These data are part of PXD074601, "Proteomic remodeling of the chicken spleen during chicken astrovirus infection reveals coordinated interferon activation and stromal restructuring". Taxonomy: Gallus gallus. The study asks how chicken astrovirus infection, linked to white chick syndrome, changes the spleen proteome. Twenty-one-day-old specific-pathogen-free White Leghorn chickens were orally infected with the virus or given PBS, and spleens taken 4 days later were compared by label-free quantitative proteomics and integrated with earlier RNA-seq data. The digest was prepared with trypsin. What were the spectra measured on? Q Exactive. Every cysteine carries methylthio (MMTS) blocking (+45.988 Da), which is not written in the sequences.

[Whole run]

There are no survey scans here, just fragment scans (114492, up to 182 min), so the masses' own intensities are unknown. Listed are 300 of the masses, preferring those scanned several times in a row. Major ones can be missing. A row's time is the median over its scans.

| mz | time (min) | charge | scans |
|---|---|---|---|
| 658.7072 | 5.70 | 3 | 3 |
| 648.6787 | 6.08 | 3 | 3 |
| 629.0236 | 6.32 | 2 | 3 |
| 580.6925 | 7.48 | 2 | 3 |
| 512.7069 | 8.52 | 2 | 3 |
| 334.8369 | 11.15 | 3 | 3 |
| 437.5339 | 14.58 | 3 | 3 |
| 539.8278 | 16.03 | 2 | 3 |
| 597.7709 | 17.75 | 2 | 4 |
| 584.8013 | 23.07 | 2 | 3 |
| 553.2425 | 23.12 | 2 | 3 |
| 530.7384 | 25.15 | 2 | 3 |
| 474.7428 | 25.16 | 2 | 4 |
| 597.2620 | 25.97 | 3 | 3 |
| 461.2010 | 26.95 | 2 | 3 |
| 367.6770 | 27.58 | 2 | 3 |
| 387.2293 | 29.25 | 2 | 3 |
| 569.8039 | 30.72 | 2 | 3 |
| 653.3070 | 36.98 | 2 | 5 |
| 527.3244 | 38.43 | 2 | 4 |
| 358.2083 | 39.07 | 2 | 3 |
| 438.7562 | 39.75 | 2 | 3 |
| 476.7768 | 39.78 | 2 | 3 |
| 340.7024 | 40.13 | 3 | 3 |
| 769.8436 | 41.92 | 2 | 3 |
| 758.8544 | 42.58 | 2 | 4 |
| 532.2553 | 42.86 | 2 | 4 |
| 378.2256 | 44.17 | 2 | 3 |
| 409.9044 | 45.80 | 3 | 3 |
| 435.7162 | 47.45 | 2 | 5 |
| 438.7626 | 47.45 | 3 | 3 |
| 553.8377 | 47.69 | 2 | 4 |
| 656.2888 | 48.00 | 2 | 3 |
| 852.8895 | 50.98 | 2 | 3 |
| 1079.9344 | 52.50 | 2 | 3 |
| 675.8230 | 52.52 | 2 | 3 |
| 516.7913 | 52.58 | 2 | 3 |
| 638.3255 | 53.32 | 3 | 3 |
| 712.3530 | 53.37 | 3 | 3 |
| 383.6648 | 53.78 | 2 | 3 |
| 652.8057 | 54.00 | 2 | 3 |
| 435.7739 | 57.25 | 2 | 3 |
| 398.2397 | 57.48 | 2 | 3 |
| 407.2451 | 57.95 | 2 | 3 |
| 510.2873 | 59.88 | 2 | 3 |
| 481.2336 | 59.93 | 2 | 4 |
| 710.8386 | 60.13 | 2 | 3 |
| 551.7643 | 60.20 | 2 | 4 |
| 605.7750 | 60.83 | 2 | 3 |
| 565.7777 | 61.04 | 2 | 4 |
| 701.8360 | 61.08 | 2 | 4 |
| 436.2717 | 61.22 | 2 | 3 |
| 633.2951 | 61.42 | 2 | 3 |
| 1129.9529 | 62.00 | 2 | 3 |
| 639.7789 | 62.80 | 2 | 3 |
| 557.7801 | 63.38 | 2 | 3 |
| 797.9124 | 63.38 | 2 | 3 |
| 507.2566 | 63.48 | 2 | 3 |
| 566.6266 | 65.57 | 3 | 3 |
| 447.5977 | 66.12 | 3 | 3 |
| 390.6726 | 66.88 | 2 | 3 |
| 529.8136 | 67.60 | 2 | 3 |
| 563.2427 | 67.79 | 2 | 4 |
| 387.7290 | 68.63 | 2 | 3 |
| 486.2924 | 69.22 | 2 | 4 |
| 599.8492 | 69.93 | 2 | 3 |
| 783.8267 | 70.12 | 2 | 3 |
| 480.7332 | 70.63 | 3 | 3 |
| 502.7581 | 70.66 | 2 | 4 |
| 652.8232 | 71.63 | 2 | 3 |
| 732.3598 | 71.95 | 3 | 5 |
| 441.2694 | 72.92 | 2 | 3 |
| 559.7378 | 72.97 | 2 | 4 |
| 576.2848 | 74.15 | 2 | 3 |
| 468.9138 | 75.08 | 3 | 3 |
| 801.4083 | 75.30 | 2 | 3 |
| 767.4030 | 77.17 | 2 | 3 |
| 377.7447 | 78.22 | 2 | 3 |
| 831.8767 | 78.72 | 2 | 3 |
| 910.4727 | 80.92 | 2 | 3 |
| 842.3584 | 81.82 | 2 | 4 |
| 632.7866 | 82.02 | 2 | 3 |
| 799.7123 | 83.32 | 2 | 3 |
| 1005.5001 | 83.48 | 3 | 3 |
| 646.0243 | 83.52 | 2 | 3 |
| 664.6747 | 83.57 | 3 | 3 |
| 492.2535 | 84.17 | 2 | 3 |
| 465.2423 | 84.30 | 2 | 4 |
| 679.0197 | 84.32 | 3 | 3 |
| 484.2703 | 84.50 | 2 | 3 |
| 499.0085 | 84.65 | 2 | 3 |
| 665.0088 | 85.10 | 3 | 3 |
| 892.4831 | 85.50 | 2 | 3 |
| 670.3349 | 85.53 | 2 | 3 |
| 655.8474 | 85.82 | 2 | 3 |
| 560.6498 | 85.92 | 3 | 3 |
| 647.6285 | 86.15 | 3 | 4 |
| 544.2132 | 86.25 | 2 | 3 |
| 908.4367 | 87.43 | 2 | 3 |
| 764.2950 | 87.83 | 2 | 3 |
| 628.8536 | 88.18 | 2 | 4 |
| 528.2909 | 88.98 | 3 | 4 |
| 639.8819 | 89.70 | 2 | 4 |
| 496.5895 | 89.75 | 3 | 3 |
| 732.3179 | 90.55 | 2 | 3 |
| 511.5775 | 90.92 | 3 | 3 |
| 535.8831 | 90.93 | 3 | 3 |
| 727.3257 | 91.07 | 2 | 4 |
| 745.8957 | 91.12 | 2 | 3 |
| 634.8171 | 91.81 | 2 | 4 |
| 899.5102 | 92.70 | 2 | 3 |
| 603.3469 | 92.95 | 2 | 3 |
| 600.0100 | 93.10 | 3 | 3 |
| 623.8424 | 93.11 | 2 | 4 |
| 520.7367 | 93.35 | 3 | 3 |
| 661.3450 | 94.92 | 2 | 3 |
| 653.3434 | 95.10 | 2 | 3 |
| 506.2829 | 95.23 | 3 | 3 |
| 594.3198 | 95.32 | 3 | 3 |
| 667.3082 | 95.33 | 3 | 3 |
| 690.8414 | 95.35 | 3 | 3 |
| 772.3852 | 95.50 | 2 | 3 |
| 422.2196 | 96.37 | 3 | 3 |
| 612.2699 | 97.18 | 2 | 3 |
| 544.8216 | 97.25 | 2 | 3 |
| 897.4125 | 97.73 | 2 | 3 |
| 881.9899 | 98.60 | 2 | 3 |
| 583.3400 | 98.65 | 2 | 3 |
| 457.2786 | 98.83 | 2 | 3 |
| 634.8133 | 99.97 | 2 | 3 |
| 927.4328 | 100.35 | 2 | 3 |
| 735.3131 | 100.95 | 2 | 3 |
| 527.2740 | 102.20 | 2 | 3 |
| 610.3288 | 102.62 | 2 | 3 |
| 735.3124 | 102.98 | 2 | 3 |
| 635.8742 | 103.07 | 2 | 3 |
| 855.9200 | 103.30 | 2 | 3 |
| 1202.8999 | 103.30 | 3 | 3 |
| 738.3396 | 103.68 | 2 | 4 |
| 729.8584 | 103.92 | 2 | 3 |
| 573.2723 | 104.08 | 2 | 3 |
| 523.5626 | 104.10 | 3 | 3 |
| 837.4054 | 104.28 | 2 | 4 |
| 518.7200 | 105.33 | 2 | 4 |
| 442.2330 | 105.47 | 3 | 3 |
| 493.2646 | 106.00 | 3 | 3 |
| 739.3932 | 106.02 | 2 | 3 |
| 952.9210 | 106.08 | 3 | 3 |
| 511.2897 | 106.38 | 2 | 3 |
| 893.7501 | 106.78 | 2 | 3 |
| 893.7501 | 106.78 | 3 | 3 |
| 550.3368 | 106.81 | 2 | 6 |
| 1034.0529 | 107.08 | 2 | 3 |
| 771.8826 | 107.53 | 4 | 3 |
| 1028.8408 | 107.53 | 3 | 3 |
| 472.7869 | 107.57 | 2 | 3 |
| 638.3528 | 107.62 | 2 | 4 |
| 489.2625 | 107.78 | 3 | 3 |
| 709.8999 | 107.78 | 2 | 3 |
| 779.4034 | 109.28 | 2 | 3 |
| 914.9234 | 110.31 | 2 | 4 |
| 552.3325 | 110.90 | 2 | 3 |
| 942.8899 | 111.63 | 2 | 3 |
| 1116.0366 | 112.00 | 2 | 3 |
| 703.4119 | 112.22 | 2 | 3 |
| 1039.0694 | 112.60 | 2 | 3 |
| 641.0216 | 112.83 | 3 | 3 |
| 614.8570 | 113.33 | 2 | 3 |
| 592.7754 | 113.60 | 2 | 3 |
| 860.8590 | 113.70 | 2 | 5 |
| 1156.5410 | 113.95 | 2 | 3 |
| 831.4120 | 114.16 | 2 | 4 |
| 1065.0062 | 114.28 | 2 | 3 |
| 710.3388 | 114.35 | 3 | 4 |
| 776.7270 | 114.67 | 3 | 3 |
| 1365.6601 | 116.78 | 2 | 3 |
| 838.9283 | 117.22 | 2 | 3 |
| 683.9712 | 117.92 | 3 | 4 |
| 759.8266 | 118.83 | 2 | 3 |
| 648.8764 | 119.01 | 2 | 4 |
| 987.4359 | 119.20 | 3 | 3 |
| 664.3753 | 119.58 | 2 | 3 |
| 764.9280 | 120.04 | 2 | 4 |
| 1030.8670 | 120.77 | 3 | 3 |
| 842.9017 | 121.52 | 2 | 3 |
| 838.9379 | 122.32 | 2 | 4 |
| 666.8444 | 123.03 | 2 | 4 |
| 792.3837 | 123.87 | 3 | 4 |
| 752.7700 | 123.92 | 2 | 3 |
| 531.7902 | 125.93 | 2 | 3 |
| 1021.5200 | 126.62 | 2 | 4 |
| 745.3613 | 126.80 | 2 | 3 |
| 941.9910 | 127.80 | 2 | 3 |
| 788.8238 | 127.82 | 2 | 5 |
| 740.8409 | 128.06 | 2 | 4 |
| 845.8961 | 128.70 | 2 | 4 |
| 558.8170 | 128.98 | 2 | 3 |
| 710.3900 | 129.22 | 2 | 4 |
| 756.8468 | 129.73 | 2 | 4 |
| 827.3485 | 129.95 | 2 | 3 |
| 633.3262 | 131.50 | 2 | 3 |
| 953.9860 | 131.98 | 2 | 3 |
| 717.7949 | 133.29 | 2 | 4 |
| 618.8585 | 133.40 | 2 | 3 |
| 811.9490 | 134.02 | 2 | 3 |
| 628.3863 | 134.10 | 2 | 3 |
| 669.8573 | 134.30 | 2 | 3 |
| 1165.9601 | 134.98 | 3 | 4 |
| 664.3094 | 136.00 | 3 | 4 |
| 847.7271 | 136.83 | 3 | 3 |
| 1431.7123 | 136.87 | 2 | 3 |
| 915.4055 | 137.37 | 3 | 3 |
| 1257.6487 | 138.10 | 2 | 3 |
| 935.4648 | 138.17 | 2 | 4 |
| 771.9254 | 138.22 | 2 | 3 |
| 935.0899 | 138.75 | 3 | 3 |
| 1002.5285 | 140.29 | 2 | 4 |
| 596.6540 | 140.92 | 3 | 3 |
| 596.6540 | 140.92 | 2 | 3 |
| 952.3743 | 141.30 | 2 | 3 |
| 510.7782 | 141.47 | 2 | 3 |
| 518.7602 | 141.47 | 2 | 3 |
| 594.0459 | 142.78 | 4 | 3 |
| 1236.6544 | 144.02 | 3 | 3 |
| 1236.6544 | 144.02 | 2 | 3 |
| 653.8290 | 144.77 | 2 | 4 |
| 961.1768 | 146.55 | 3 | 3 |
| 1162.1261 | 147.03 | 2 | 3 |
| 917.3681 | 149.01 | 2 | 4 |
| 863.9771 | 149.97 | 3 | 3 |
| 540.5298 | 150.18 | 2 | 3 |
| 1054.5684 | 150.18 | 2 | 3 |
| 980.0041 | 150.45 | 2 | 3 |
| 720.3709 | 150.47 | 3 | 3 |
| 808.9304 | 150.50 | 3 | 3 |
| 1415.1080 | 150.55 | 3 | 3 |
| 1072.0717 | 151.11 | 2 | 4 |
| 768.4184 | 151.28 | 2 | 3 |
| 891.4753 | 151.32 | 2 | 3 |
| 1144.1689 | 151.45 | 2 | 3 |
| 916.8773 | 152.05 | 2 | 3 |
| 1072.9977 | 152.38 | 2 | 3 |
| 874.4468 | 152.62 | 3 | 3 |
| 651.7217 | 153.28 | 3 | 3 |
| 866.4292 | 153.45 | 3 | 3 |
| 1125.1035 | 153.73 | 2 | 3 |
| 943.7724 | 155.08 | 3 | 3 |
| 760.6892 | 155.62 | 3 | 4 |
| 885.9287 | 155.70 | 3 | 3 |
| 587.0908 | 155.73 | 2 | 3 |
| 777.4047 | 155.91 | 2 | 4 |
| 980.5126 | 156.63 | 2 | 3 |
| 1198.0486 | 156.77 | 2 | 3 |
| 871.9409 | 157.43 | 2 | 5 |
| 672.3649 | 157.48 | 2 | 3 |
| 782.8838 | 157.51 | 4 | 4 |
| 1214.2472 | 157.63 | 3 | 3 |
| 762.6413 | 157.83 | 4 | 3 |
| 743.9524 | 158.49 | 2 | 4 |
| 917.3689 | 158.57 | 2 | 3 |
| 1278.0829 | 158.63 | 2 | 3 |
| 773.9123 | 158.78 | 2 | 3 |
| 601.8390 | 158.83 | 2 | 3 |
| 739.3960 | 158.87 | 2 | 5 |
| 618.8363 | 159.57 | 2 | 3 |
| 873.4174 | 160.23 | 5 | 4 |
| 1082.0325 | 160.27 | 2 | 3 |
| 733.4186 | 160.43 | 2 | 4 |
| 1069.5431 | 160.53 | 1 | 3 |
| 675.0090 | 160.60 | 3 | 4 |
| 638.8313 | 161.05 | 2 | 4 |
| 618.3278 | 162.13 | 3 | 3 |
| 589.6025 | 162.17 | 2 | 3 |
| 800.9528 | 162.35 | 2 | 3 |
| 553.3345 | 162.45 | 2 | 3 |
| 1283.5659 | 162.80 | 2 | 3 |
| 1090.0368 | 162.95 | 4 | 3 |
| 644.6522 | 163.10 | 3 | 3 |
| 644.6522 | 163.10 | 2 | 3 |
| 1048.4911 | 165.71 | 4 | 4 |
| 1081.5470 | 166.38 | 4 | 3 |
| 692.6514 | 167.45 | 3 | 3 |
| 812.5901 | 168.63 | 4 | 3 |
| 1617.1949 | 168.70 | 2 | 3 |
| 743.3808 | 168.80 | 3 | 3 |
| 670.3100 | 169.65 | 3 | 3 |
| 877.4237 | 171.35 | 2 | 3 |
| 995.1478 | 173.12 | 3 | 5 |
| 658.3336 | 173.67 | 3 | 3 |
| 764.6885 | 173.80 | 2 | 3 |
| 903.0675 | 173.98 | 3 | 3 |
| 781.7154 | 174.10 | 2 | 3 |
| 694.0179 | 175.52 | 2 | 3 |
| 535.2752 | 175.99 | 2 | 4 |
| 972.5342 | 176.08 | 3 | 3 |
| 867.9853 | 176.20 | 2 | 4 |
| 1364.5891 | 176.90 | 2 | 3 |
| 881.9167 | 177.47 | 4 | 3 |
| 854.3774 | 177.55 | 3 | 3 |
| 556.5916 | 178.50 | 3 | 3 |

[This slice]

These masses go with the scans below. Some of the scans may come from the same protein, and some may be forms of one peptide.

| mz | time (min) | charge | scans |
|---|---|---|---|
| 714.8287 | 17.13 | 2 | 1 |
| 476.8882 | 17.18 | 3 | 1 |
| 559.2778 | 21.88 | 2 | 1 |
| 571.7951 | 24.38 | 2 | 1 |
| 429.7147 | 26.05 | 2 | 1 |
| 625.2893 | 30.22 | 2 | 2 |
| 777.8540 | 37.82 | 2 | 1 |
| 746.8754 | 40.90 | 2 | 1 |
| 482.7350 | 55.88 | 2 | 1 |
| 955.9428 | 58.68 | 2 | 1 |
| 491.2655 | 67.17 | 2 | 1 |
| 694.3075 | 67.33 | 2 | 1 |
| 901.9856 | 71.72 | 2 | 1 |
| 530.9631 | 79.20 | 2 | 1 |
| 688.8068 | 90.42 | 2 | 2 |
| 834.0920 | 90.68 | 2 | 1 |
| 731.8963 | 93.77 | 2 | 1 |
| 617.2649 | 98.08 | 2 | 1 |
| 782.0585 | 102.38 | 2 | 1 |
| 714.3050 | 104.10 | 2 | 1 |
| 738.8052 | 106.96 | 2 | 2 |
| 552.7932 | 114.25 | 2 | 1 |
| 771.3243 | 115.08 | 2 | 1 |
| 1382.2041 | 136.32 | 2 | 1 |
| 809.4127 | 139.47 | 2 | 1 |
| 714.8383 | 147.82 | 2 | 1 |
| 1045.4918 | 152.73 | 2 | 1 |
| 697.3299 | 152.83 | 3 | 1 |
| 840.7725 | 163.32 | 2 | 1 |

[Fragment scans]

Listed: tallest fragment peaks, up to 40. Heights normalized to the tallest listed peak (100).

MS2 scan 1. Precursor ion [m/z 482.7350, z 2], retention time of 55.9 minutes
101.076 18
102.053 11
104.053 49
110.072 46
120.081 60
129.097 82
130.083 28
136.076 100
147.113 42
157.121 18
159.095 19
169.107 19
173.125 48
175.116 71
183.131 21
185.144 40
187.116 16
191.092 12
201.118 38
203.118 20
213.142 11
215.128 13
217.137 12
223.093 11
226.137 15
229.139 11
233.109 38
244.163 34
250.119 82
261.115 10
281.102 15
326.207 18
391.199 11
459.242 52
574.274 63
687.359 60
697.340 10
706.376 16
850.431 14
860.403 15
Call: NYLDFHR
Probability correct: 98%
Fragment ions: Imm-H (110.072) | Imm-F (120.081) | Imm-Y (136.076) | y1 (175.116) | a2 (250.119) | b3 (391.199) | y3 (459.242) | y4 (574.274) | y5 (687.359) | y6 (850.431)

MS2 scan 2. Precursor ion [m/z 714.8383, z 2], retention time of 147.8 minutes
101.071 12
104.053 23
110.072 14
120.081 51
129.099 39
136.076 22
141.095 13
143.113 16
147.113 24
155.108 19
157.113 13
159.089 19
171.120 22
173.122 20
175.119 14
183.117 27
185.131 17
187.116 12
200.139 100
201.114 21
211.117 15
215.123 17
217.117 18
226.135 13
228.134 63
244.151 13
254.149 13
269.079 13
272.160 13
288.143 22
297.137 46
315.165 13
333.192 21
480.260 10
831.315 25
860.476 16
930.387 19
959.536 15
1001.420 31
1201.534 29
Call: NLSLAVSDCFWK
Probability correct: 99%
Fragment ions: Imm-F (120.081) | y1 (147.113) | Imm-W (159.089) | a2 (200.139) | b2 (228.134) | int. SLA-H2O (254.149) | int. SLA (272.160) | b3 (315.165) | y2 (333.192) | y3 (480.260) | y6 (831.315) | y7 (930.387) | y8 (1001.420) | y10 (1201.534)

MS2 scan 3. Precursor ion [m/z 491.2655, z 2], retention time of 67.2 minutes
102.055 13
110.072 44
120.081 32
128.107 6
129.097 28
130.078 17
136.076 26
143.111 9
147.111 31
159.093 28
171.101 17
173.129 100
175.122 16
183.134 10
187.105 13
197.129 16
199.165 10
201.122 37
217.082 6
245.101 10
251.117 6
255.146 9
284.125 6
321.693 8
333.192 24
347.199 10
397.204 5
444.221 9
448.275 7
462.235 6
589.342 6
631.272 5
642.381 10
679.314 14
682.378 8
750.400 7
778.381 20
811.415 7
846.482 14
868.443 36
Call: IGESFTSLK
Probability correct: 90%
Fragment ions: Imm-E (102.055) | Imm-F (120.081) | y1 (147.111) | y7-H2O++ (397.204) | y4 (448.275) | y6 (682.378) | y7 (811.415) | y8 (868.443)

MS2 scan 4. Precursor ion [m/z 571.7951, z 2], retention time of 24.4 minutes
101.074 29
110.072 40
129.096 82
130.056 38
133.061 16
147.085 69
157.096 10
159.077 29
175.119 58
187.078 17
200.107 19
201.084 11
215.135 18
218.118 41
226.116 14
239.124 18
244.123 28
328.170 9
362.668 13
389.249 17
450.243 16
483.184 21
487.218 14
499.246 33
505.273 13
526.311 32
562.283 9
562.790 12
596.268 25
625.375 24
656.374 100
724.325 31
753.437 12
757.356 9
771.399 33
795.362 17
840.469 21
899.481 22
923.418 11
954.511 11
Call: DANSQVHTLR isolated at M+2
Probability correct: 99%
Fragment ions: Imm-H (110.072) | a2 (159.077) | y1 (175.119) | y3 (389.249) | y4 (526.311) | precursor-NH3++ (562.283) | precursor-NH3++ 13C (562.790) | y5 (625.375) | y6 (753.437) | y7 (840.469) | y8 (954.511)

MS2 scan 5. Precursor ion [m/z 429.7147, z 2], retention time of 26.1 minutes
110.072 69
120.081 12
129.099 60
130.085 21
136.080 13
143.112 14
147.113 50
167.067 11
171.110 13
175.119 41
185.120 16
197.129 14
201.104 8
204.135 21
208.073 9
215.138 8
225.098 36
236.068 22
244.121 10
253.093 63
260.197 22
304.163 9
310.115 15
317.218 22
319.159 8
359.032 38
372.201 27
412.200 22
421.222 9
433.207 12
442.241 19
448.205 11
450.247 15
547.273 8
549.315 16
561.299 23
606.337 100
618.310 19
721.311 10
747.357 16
Call: DHGVFQR
Probability correct: 99%
Fragment ions: Imm-H (110.072) | Imm-F (120.081) | y1 (175.119) | a2 (225.098) | b2 (253.093) | b3 (310.115) | y6++ (372.201) | y3 (450.247) | y4 (549.315) | y5 (606.337)

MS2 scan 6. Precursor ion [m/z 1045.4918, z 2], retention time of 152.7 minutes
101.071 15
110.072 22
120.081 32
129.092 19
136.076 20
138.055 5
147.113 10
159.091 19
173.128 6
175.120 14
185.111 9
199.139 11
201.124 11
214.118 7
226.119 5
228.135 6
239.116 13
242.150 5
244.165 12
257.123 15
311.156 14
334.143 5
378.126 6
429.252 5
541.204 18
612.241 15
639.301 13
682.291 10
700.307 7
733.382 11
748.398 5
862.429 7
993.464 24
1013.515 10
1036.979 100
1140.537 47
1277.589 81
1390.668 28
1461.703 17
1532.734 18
Call: QQWDAAIHFMEETLQSR
Probability correct: 99%
Fragment ions: a1 (101.071) | Imm-H (110.072) | Imm-F (120.081) | Imm-W (159.091) | y1 (175.120) | b2-H2O (239.116) | int. LQ (242.150) | b2 (257.123) | b4-NH3 (541.204) | b5-NH3 (612.241) | y10++ (639.301) | b6-H2O (682.291) | b6 (700.307) | y6 (733.382) | y7 (862.429) | y8 (993.464) | precursor-NH3++ (1036.979) | y9 (1140.537) | y10 (1277.589) | y11 (1390.668) | y12 (1461.703) | y13 (1532.734)

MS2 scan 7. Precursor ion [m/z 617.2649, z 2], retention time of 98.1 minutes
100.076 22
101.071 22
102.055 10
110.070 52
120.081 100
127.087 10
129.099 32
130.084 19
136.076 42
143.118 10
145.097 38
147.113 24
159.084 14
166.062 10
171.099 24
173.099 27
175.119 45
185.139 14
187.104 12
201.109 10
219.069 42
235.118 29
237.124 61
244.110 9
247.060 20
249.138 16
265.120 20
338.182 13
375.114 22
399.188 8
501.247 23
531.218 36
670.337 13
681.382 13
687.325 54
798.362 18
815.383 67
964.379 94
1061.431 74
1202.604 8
Call: ATPCQWYYR
Probability correct: 99%
Fragment ions: Imm-Q (101.071) | Imm-Y (136.076) | a2 (145.097) | y1 (175.119) | y2 (338.182) | int. PCQ (375.114) | y3 (501.247) | y7++ (531.218) | y4 (687.325) | y5-NH3 (798.362) | y5 (815.383) | y6 (964.379) | y7 (1061.431)

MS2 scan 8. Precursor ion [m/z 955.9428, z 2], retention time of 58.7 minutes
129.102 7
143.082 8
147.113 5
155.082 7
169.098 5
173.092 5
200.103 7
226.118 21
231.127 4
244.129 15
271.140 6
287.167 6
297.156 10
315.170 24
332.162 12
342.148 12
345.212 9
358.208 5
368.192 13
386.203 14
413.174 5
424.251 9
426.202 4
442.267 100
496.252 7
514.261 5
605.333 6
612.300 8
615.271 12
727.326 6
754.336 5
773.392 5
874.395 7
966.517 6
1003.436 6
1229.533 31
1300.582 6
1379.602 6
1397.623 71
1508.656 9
Call: ATAAAQPAPEEFDNSTYK
Probability correct: 99%
Fragment ions: y1-H2O (129.102) | int. AA (143.082) | y1 (147.113) | b2-H2O (155.082) | int. PA (169.098) | b2 (173.092) | int. AQ (200.103) | b3-H2O (226.118) | b3 (244.129) | int. AAQ (271.140) | b4-H2O (297.156) | b4 (315.170) | a5 (358.208) | b5-H2O (368.192) | b5 (386.203) | b6-H2O (496.252) | b6 (514.261) | y5 (612.300) | y10++ (615.271) | y6 (727.326) | y13-H2O++ (754.336) | y7 (874.395) | y8 (1003.436) | y10 (1229.533) | y12-H2O (1379.602) | y12 (1397.623) | y13-NH3 (1508.656)

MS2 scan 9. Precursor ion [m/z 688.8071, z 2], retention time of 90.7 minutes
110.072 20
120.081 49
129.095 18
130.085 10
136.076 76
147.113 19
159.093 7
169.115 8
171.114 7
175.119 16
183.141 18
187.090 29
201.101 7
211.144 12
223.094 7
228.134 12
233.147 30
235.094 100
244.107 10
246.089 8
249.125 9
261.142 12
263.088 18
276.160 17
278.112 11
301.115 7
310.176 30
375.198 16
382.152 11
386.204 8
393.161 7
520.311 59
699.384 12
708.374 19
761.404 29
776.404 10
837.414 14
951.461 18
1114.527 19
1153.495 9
Call: CIYNEGMPIYK
Probability correct: 99%
Fragment ions: y1-NH3 (130.085) | Imm-Y (136.076) | y1 (147.113) | int. PI (211.144) | a2 (235.094) | b2 (263.088) | int. YN (278.112) | int. NEG (301.115) | y2 (310.176) | y4 (520.311) | y6 (708.374) | y7 (837.414) | y8 (951.461) | y9 (1114.527)

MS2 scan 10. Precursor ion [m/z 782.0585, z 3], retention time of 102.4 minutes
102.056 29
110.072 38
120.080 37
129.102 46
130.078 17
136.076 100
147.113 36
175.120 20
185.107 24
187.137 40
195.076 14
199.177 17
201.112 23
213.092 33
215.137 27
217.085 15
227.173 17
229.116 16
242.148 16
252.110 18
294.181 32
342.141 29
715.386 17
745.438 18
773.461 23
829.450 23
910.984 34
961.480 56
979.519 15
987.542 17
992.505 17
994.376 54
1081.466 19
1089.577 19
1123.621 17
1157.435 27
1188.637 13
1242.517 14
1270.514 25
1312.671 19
Call: ETEYYDILQVKPTASSEEIK isolated at M+1
Probability correct: 90%
Fragment ions: a1 (102.056) | y1-H2O (129.102) | Imm-Y (136.076) | y1 (147.113) | y13++ (715.386) | y15++ (829.450) | y16++ (910.984) | y9 (961.480) | y17++ (992.505) | y10 (1089.577) | y11 (1188.637)

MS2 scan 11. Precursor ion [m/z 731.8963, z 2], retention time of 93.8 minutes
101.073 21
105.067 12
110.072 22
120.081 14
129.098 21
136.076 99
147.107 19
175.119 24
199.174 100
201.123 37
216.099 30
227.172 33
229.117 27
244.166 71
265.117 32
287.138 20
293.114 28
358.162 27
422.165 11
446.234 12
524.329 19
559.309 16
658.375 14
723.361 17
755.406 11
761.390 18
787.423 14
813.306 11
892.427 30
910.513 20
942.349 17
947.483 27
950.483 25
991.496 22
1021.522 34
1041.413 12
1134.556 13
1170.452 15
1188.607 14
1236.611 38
Call: LISQAYEVLSDPK
Probability correct: 99%
Fragment ions: Imm-Y (136.076) | b2 (227.172) | y2 (244.166) | y5 (559.309) | y6 (658.375) | y7 (787.423) | y8 (950.483) | y9 (1021.522) | y11 (1236.611)

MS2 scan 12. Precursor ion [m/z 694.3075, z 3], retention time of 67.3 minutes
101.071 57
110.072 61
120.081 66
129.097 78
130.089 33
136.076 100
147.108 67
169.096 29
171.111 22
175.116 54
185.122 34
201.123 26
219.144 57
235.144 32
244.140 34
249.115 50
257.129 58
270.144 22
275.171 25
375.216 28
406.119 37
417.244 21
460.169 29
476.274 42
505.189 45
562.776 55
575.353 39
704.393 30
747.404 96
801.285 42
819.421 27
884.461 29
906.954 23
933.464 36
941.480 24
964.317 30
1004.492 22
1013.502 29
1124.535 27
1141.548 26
Call: CNEEHAAYLANDEVTTVR
Probability correct: 90%
Fragment ions: Imm-H (110.072) | Imm-Y (136.076) | y1 (175.116) | y4 (476.274) | y5 (575.353) | y6 (704.393) | y7 (819.421) | y8 (933.464) | b8 (964.317) | y9 (1004.492)
Probably co-isolated: FVQEHPDFLGAK (2+), giving y3 (275.171) | y7 (747.404) | y8 (884.461) | y9 (1013.502)

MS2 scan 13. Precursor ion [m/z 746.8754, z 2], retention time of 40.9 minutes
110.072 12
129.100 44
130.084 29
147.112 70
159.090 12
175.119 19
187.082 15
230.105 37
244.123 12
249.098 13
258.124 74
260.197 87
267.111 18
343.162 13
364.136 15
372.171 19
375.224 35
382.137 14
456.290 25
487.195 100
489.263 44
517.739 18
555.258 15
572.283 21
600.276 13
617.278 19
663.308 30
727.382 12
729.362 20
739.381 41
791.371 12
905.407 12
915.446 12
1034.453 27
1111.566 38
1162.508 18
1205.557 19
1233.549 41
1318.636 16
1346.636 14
Call: RDLYDQGGEQAIK
Probability correct: 99%
Fragment ions: y1 (147.112) | y2 (260.197) | b9++ (517.739) | b11++ (617.278) | b5 (663.308) | b6 (791.371) | b8 (905.407) | b9 (1034.453) | b10 (1162.508) | a11 (1205.557) | b11 (1233.549) | y12-H2O (1318.636) | b12 (1346.636)

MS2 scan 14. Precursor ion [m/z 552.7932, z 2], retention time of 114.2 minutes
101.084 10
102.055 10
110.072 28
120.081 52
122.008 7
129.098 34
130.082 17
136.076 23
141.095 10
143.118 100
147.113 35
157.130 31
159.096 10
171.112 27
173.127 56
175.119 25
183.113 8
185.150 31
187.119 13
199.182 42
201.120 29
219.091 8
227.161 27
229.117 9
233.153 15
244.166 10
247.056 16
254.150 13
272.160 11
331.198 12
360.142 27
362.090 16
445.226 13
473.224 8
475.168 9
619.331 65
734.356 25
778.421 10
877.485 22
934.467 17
Call: GITVDPCLIK
Probability correct: 99%
Fragment ions: a2 (143.118) | y1 (147.113) | b2 (171.112) | a3 (244.166) | b3-H2O (254.150) | b3 (272.160) | int. PCL (360.142) | int. PCLI (473.224) | int. DPCL (475.168) | y5 (619.331) | y6 (734.356) | y8 (934.467)

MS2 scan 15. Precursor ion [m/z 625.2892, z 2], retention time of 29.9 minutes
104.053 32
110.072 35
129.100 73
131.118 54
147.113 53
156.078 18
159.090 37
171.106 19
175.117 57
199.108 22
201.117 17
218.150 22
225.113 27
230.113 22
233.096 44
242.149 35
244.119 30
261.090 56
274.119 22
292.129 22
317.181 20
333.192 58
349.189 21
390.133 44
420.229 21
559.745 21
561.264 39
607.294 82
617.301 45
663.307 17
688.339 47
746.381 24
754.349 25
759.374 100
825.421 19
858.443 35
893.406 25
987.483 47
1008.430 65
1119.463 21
Call: LQDTENEAMAK
Probability correct: 99%
Fragment ions: Imm-M (104.053) | y1 (147.113) | y2 (218.150) | b2 (242.149) | y3 (349.189) | y4 (420.229) | y10-H2O++ (559.745) | y6 (663.307) | y8 (893.406) | y9 (1008.430) | y10-NH3 (1119.463)

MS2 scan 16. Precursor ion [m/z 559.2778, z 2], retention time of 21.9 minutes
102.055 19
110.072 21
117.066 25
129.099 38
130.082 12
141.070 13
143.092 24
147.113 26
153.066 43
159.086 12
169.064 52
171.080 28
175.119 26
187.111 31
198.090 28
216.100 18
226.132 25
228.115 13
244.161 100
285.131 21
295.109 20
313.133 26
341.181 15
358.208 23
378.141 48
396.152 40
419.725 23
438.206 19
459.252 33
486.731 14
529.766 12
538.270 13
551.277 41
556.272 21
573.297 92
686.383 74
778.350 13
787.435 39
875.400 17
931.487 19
Call: EGGSTLNTNPK
Probability correct: 99%
Fragment ions: a1 (102.055) | y1 (147.113) | b2-H2O (169.064) | a3 (216.100) | y2 (244.161) | y3-NH3 (341.181) | y3 (358.208) | y4 (459.252) | y5-NH3 (556.272) | y5 (573.297) | y6 (686.383) | y7 (787.435) | y9 (931.487)

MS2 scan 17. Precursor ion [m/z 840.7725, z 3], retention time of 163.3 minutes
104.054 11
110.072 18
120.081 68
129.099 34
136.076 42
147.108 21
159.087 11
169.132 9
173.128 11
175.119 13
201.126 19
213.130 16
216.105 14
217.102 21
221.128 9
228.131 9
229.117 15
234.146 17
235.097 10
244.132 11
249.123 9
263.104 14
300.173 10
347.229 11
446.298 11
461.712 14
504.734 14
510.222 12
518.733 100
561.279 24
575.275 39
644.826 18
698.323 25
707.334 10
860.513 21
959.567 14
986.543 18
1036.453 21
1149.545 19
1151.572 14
Call: NLQHHEYNIYTFVDSLVVLSK isolated at M+1
Probability correct: 99%
Fragment ions: Imm-H (110.072) | Imm-F (120.081) | Imm-Y (136.076) | int. SL-CO (173.128) | int. SL (201.126) | int. TF-CO (221.128) | b2 (228.131) | y2 (234.146) | int. TF (249.123) | y3 (347.229) | y4 (446.298) | b7++ (461.712) | b8-NH3++ (510.222) | b8++ (518.733) | b9++ (575.275) | b11-H2O++ (698.323) | b11++ (707.334) | y8 (860.513) | y9 (959.567) | b8 (1036.453) | b9 (1149.545)

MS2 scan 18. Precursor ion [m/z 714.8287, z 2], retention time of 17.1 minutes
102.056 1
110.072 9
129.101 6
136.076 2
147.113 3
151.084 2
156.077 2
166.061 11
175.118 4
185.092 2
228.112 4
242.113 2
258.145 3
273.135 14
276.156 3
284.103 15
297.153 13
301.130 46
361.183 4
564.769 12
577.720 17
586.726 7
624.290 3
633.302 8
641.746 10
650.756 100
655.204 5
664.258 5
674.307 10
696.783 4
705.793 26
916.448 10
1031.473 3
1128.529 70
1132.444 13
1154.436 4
Call: YHPDKNPSEGER
Probability correct: 99%
Fragment ions: Imm-E (102.056) | Imm-H (110.072) | Imm-Y (136.076) | y1 (175.118) | int. PS (185.092) | a2 (273.135) | b2 (301.130) | y3 (361.183) | y10++ (564.769) | y11-H2O++ (624.290) | y11++ (633.302) | y6 (674.307) | y8 (916.448) | y9 (1031.473) | y10 (1128.529)

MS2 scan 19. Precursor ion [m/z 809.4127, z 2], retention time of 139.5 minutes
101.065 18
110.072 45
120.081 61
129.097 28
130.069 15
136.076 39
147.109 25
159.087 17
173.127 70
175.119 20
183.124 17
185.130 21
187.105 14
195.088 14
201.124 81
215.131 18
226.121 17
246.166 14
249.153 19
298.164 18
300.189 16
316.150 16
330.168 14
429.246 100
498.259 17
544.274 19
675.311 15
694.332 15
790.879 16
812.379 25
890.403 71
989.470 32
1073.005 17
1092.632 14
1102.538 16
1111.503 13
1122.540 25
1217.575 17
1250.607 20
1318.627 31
Call: SIVTDLVSQMDPQGK
Probability correct: 99%
Fragment ions: a2 (173.127) | y2-NH3 (187.105) | b2 (201.124) | b3 (300.189) | int. VTD (316.150) | int. TDL (330.168) | y4 (429.246) | b5-H2O (498.259) | y5 (544.274) | y6 (675.311) | y8 (890.403) | y9 (989.470) | y10 (1102.538) | y11 (1217.575) | y12 (1318.627)

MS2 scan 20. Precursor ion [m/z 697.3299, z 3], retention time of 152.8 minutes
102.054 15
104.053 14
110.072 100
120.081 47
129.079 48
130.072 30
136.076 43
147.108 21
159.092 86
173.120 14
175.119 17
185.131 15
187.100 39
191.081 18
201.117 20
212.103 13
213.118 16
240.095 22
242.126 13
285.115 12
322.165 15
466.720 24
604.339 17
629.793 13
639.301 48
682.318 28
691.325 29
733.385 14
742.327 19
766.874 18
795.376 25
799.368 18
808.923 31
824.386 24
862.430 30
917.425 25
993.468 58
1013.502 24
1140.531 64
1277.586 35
The same neutral mass as scan 6, in a different charge state and at about the same time. Recurring here: that scan's y1, y6, y7, y8, y9, y10 and y10++.
Call: QQWDAAIHFMEETLQSR
Probability correct: 99%
Fragment ions: Imm-E (102.054) | Imm-M (104.053) | Imm-H (110.072) | Imm-F (120.081) | Imm-W (159.092) | y1 (175.119) | b2-NH3 (240.095) | b8-H2O++ (466.720) | y5 (604.339) | y10++ (639.301) | precursor-H2O+++ (691.325) | y6 (733.385) | y13++ (766.874) | b7-H2O (795.376) | y14++ (824.386) | y7 (862.430) | y15++ (917.425) | y8 (993.468) | y9 (1140.531) | y10 (1277.586)

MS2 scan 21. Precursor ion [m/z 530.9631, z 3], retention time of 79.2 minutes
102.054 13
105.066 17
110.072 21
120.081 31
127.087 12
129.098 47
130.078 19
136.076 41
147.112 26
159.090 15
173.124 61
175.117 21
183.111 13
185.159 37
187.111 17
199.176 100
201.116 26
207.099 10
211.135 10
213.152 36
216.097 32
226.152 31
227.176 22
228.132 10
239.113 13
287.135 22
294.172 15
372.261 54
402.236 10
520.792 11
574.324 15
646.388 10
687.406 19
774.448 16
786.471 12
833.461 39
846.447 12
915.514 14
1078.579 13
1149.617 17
Relative to scan 11, this peptide measures about 128.09 Da heavier. Shared peaks include scan 11's b2. Shifted by that mass: that scan's y2 to 372.261 (y3 here), y5 to 687.406 (y6 here), y6 to 786.471 (y7 here), y7 to 915.514 (y8 here), y8 to 1078.579 (y9 here).
Call: LISQAYEVLSDPKK
Probability correct: 99%
Fragment ions: Imm-E (102.054) | Imm-Y (136.076) | y1 (147.112) | b2 (227.176) | int. SQA (287.135) | y3 (372.261) | y5 (574.324) | y6 (687.406) | y7 (786.471) | y8 (915.514) | y9 (1078.579) | y10 (1149.617)

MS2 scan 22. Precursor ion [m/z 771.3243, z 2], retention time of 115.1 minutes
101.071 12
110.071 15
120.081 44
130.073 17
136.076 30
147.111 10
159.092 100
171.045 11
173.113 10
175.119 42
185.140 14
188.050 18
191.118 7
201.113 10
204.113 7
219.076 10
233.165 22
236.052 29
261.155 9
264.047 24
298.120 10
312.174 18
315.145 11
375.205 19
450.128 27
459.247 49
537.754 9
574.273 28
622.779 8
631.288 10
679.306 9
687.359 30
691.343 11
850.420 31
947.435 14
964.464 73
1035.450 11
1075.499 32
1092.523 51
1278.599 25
Against scan 1, this peptide measures about 577.18 Da heavier. Recurring here: scan 1's y1, y3, y4, y5 and y6.
Call: NCWQNYLDFHR
Probability correct: 99%
Fragment ions: Imm-Q (101.071) | Imm-H (110.071) | Imm-F (120.081) | Imm-Y (136.076) | Imm-W (159.092) | y1 (175.119) | a2 (236.052) | b2 (264.047) | int. WQ (315.145) | b3 (450.128) | y3 (459.247) | y8-H2O++ (537.754) | y4 (574.273) | y9-NH3++ (631.288) | y5 (687.359) | y6 (850.420) | y7-NH3 (947.435) | y7 (964.464) | y8-NH3 (1075.499) | y8 (1092.523) | y9 (1278.599)

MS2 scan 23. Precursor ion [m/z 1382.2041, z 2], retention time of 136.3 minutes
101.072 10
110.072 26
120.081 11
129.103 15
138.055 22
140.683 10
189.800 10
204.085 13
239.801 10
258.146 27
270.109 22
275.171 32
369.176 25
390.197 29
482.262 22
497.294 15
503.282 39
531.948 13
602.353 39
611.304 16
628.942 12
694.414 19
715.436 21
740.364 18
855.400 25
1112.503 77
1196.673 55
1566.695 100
Call: IVFHGEGDQEPDLEPGDVIIVLDQK isolated at M+1
Probability correct: 90%
Fragment ions: Imm-Q (101.072) | Imm-H (110.072) | Imm-F (120.081) | y1-H2O (129.103) | y2-NH3 (258.146) | int. PGD (270.109) | y2 (275.171) | int. PGDV (369.176) | y3 (390.197) | int. PGDVI (482.262) | b4 (497.294) | y4 (503.282) | y5 (602.353) | y6 (715.436) | b7 (740.364) | b8 (855.400) | b10 (1112.503) | y11 (1196.673) | b14 (1566.695)

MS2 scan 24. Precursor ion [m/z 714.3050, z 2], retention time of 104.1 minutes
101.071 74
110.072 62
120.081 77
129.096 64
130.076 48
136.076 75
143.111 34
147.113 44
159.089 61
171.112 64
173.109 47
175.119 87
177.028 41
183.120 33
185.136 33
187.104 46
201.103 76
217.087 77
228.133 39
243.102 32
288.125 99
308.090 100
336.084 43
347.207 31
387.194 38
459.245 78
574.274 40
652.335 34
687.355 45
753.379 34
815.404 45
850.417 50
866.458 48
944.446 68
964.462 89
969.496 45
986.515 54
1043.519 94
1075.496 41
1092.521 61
Relative to scan 22, the neutral mass is about 114.04 Da lighter. Shared peaks include scan 22's y1, y3, y4, y5, y6, y7 and y8. Moved by the same mass: that scan's b3 to 336.084 (b2 here).
Call: CWQNYLDFHR
Probability correct: 99%
Fragment ions: Imm-Q (101.071) | Imm-H (110.072) | Imm-F (120.081) | Imm-Y (136.076) | Imm-W (159.089) | y1 (175.119) | a2 (308.090) | b2 (336.084) | y3 (459.245) | y4 (574.274) | y5 (687.355) | y6 (850.417) | y7 (964.462) | y8-NH3 (1075.496) | y8 (1092.521)

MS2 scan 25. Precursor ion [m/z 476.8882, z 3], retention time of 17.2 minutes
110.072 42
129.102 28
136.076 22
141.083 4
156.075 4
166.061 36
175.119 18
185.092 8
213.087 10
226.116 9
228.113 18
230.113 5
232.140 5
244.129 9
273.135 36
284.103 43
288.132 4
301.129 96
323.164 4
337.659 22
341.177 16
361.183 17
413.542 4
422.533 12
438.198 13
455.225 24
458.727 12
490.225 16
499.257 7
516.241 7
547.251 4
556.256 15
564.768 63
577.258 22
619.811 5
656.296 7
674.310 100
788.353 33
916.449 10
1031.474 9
Same neutral mass as scan 18, at another charge and at about the same time. Recurring here: scan 18's b2, y1, y3, y6, y8, y9 and y10++.
Call: YHPDKNPSEGER
Probability correct: 99%
Fragment ions: Imm-H (110.072) | Imm-Y (136.076) | y1 (175.119) | int. PS (185.092) | int. PD (213.087) | int. DK (244.129) | a2 (273.135) | b2 (301.129) | y6++ (337.659) | y3 (361.183) | y11+++ (422.533) | int. PDKN (455.225) | y8++ (458.727) | y4 (490.225) | y9++ (516.241) | y10-NH3++ (556.256) | y10++ (564.768) | y5 (577.258) | y6-H2O (656.296) | y6 (674.310) | y7 (788.353) | y8 (916.449) | y9 (1031.474)

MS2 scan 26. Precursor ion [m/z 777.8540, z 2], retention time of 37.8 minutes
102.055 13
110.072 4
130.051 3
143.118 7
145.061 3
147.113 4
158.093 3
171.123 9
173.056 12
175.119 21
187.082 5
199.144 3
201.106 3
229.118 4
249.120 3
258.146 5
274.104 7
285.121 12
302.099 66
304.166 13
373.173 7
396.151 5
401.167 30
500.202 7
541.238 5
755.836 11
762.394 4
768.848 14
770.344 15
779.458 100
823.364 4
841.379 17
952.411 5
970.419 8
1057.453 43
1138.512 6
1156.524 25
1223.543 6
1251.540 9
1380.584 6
Call: not identified

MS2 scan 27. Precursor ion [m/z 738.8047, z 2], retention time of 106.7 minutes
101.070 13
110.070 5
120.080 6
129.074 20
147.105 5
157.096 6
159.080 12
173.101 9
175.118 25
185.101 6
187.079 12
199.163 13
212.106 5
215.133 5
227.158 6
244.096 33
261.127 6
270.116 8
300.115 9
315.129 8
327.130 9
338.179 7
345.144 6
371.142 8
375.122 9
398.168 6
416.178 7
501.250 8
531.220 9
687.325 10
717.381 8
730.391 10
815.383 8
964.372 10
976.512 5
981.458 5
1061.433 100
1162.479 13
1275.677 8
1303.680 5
Relative to scan 7, the neutral mass is about 243.08 Da heavier. Recurring here: scan 7's y1, y2, y3, y4, y5, y6, y7 and y7++.
Call: GADATPCQWYYR
Probability correct: 99%
Fragment ions: a2 (101.070) | y1 (175.118) | b3 (244.096) | b4 (315.129) | y2 (338.179) | b5-H2O (398.168) | b5 (416.178) | y3 (501.250) | y7++ (531.220) | y4 (687.325) | y5 (815.383) | y6 (964.372) | y7 (1061.433) | y8 (1162.479)

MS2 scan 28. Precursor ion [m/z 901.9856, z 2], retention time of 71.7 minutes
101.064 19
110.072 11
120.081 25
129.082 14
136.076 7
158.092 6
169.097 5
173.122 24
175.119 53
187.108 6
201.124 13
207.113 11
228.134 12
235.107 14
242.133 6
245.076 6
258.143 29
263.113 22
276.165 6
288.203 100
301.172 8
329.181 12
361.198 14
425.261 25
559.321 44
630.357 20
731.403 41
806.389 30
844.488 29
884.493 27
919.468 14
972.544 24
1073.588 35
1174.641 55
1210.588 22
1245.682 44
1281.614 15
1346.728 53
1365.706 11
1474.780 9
Call: SLGAQTATTQLTAPSVTR
Probability correct: 99%
Fragment ions: y1-NH3 (158.092) | int. AP (169.097) | y1 (175.119) | int. SV (187.108) | b2 (201.124) | b3 (258.143) | y2 (276.165) | b4 (329.181) | y5 (559.321) | y6 (630.357) | y7 (731.403) | y8 (844.488) | y9 (972.544) | y10 (1073.588) | y11 (1174.641) | y12 (1245.682) | y13 (1346.728) | y14 (1474.780)

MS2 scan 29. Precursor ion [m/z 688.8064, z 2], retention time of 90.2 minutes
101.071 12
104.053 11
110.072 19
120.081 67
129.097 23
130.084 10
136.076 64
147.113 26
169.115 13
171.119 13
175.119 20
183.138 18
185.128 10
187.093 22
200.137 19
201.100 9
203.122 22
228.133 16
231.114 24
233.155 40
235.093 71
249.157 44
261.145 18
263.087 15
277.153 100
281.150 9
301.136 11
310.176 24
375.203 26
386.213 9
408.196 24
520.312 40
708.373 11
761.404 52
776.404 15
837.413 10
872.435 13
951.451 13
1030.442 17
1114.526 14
Same precursor as scan 9. The peaks in common include that scan's b2, y1, y2, y4, y6, y7, y8 and y9.
Call: CIYNEGMPIYK
Probability correct: 99%
Fragment ions: Imm-M (104.053) | y1-NH3 (130.084) | Imm-Y (136.076) | y1 (147.113) | a2 (235.093) | b2 (263.087) | y2 (310.176) | y4 (520.312) | y6 (708.373) | y7 (837.413) | y8 (951.451) | y9 (1114.526)

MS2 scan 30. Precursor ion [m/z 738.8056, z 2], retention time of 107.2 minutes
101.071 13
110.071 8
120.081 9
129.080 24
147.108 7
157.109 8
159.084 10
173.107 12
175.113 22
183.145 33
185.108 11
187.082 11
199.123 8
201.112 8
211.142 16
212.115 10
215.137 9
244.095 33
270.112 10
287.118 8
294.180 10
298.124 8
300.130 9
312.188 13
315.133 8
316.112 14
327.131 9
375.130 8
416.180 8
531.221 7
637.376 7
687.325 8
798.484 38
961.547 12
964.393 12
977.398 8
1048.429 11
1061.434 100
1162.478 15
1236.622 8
The same precursor as scan 27. Shared peaks include that scan's b3, b4, b5, y4, y6, y7, y7++ and y8.
Call: GADATPCQWYYR
Probability correct: 90%
Fragment ions: a2 (101.071) | y1-H2O (157.109) | b3 (244.095) | b4 (315.133) | b5 (416.180) | y7++ (531.221) | y4 (687.325) | y6 (964.393) | y7 (1061.434) | y8 (1162.478)

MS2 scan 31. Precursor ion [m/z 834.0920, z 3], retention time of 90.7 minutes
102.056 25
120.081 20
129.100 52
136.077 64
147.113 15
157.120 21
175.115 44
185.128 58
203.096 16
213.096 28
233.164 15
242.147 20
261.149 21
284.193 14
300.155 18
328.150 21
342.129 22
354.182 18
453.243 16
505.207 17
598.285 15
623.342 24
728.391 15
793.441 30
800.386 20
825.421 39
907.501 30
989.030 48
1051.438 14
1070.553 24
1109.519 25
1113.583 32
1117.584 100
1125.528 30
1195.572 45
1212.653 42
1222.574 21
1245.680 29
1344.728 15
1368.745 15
Call: ETEYYDILQVKPTASSEEIKR isolated at M+1
Probability correct: 90%
Fragment ions: a1 (102.056) | Imm-Y (136.077) | b3-H2O (342.129) | y11++ (623.342) | y13-NH3++ (728.391) | y14++ (793.441) | y16++ (907.501) | y17++ (989.030) | y18++ (1070.553) | y10 (1117.584) | y11 (1245.680) | y12 (1344.728)

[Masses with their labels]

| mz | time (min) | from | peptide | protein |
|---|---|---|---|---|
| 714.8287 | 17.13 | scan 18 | YHPDKNPSEGER | DNAJA4 |
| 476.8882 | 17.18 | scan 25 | YHPDKNPSEGER | DNAJA4 |
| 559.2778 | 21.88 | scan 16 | EGGSTLNTNPK | NDUFV3 |
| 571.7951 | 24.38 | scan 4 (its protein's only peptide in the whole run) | DANSQVHTLR isolated at M+2 | FMNL2 (rests on one peptide) |
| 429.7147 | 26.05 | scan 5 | DHGVFQR | DNAJA4 |
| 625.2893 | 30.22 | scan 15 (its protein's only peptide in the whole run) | LQDTENEAMAK | FMNL2 (rests on one peptide) |
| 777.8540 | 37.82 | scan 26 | unknown | - |
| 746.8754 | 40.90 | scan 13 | RDLYDQGGEQAIK | DNAJA4 |
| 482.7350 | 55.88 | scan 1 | NYLDFHR | Cytochrome c oxidase subunit 6B1 (A0A8V0X6I3) |
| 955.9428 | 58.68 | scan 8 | ATAAAQPAPEEFDNSTYK | NDUFV3 |
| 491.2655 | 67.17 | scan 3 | IGESFTSLK | OPA1 |
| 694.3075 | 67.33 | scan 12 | CNEEHAAYLANDEVTTVR | OPA1 |
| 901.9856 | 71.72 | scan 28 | SLGAQTATTQLTAPSVTR | NDUFV3 |
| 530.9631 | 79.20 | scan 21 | LISQAYEVLSDPKK | DNAJA4 |
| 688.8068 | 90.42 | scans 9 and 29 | CIYNEGMPIYK | DNAJA4 |
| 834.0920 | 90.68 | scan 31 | ETEYYDILQVKPTASSEEIKR isolated at M+1 | DNAJA4 |
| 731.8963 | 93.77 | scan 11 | LISQAYEVLSDPK | DNAJA4 |
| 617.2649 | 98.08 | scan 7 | ATPCQWYYR | Cytochrome c oxidase subunit 6B1 (A0A8V0X6I3) |
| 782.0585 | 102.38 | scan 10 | ETEYYDILQVKPTASSEEIK isolated at M+1 | DNAJA4 |
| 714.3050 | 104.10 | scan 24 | CWQNYLDFHR | Cytochrome c oxidase subunit 6B1 (A0A8V0X6I3) |
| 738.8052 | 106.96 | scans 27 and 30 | GADATPCQWYYR | Cytochrome c oxidase subunit 6B1 (A0A8V0X6I3) |
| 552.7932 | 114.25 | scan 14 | GITVDPCLIK | OPA1 |
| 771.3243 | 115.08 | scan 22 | NCWQNYLDFHR | Cytochrome c oxidase subunit 6B1 (A0A8V0X6I3) |
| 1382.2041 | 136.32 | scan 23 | IVFHGEGDQEPDLEPGDVIIVLDQK isolated at M+1 | DNAJA4 |
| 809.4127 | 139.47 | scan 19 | SIVTDLVSQMDPQGK | OPA1 |
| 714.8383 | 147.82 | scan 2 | NLSLAVSDCFWK | OPA1 |
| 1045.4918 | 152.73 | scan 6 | QQWDAAIHFMEETLQSR | OPA1 |
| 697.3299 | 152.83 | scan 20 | QQWDAAIHFMEETLQSR | OPA1 |
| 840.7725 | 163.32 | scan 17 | NLQHHEYNIYTFVDSLVVLSK isolated at M+1 | NDUFV3 |

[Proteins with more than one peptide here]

- Scans 1, 7, 22, 24, 27 and 30: 5 peptides of Cytochrome c oxidase subunit 6B1 (LOC121108888, A0A8V0X6I3). These scans cover residues 122-132 and 141-152 of its 179 residues.
- Scans 2, 3, 6, 12, 14, 19 and 20: 6 peptides of Dynamin-like GTPase OPA1, mitochondrial (OPA1, Q5F499). These scans cover residues 171-179, 463-477, 560-571, 756-772, 818-835 and 842-851 of its 977 residues.
- Scans 4 and 15: 2 peptides of Formin like 2 (FMNL2, A0A8V0Y6K9). These scans cover residues 409-419 and 443-452 of its 1089 residues.
- Scans 5, 9, 10, 11, 13, 18, 21, 23, 25, 29 and 31: 9 peptides of DnaJ homolog subfamily A member 1 (DNAJA4, A0A8V1A4B0). These scans cover residues 4-24, 33-44, 47-73, 223-254 and 303-313 of its 403 residues.
- Scans 8, 16, 17 and 28: 4 peptides of NADH:ubiquinone oxidoreductase subunit V3 (NDUFV3, A0A3Q3ARC5). These scans cover residues 13-23, 219-236 and 303-341 of its 356 residues.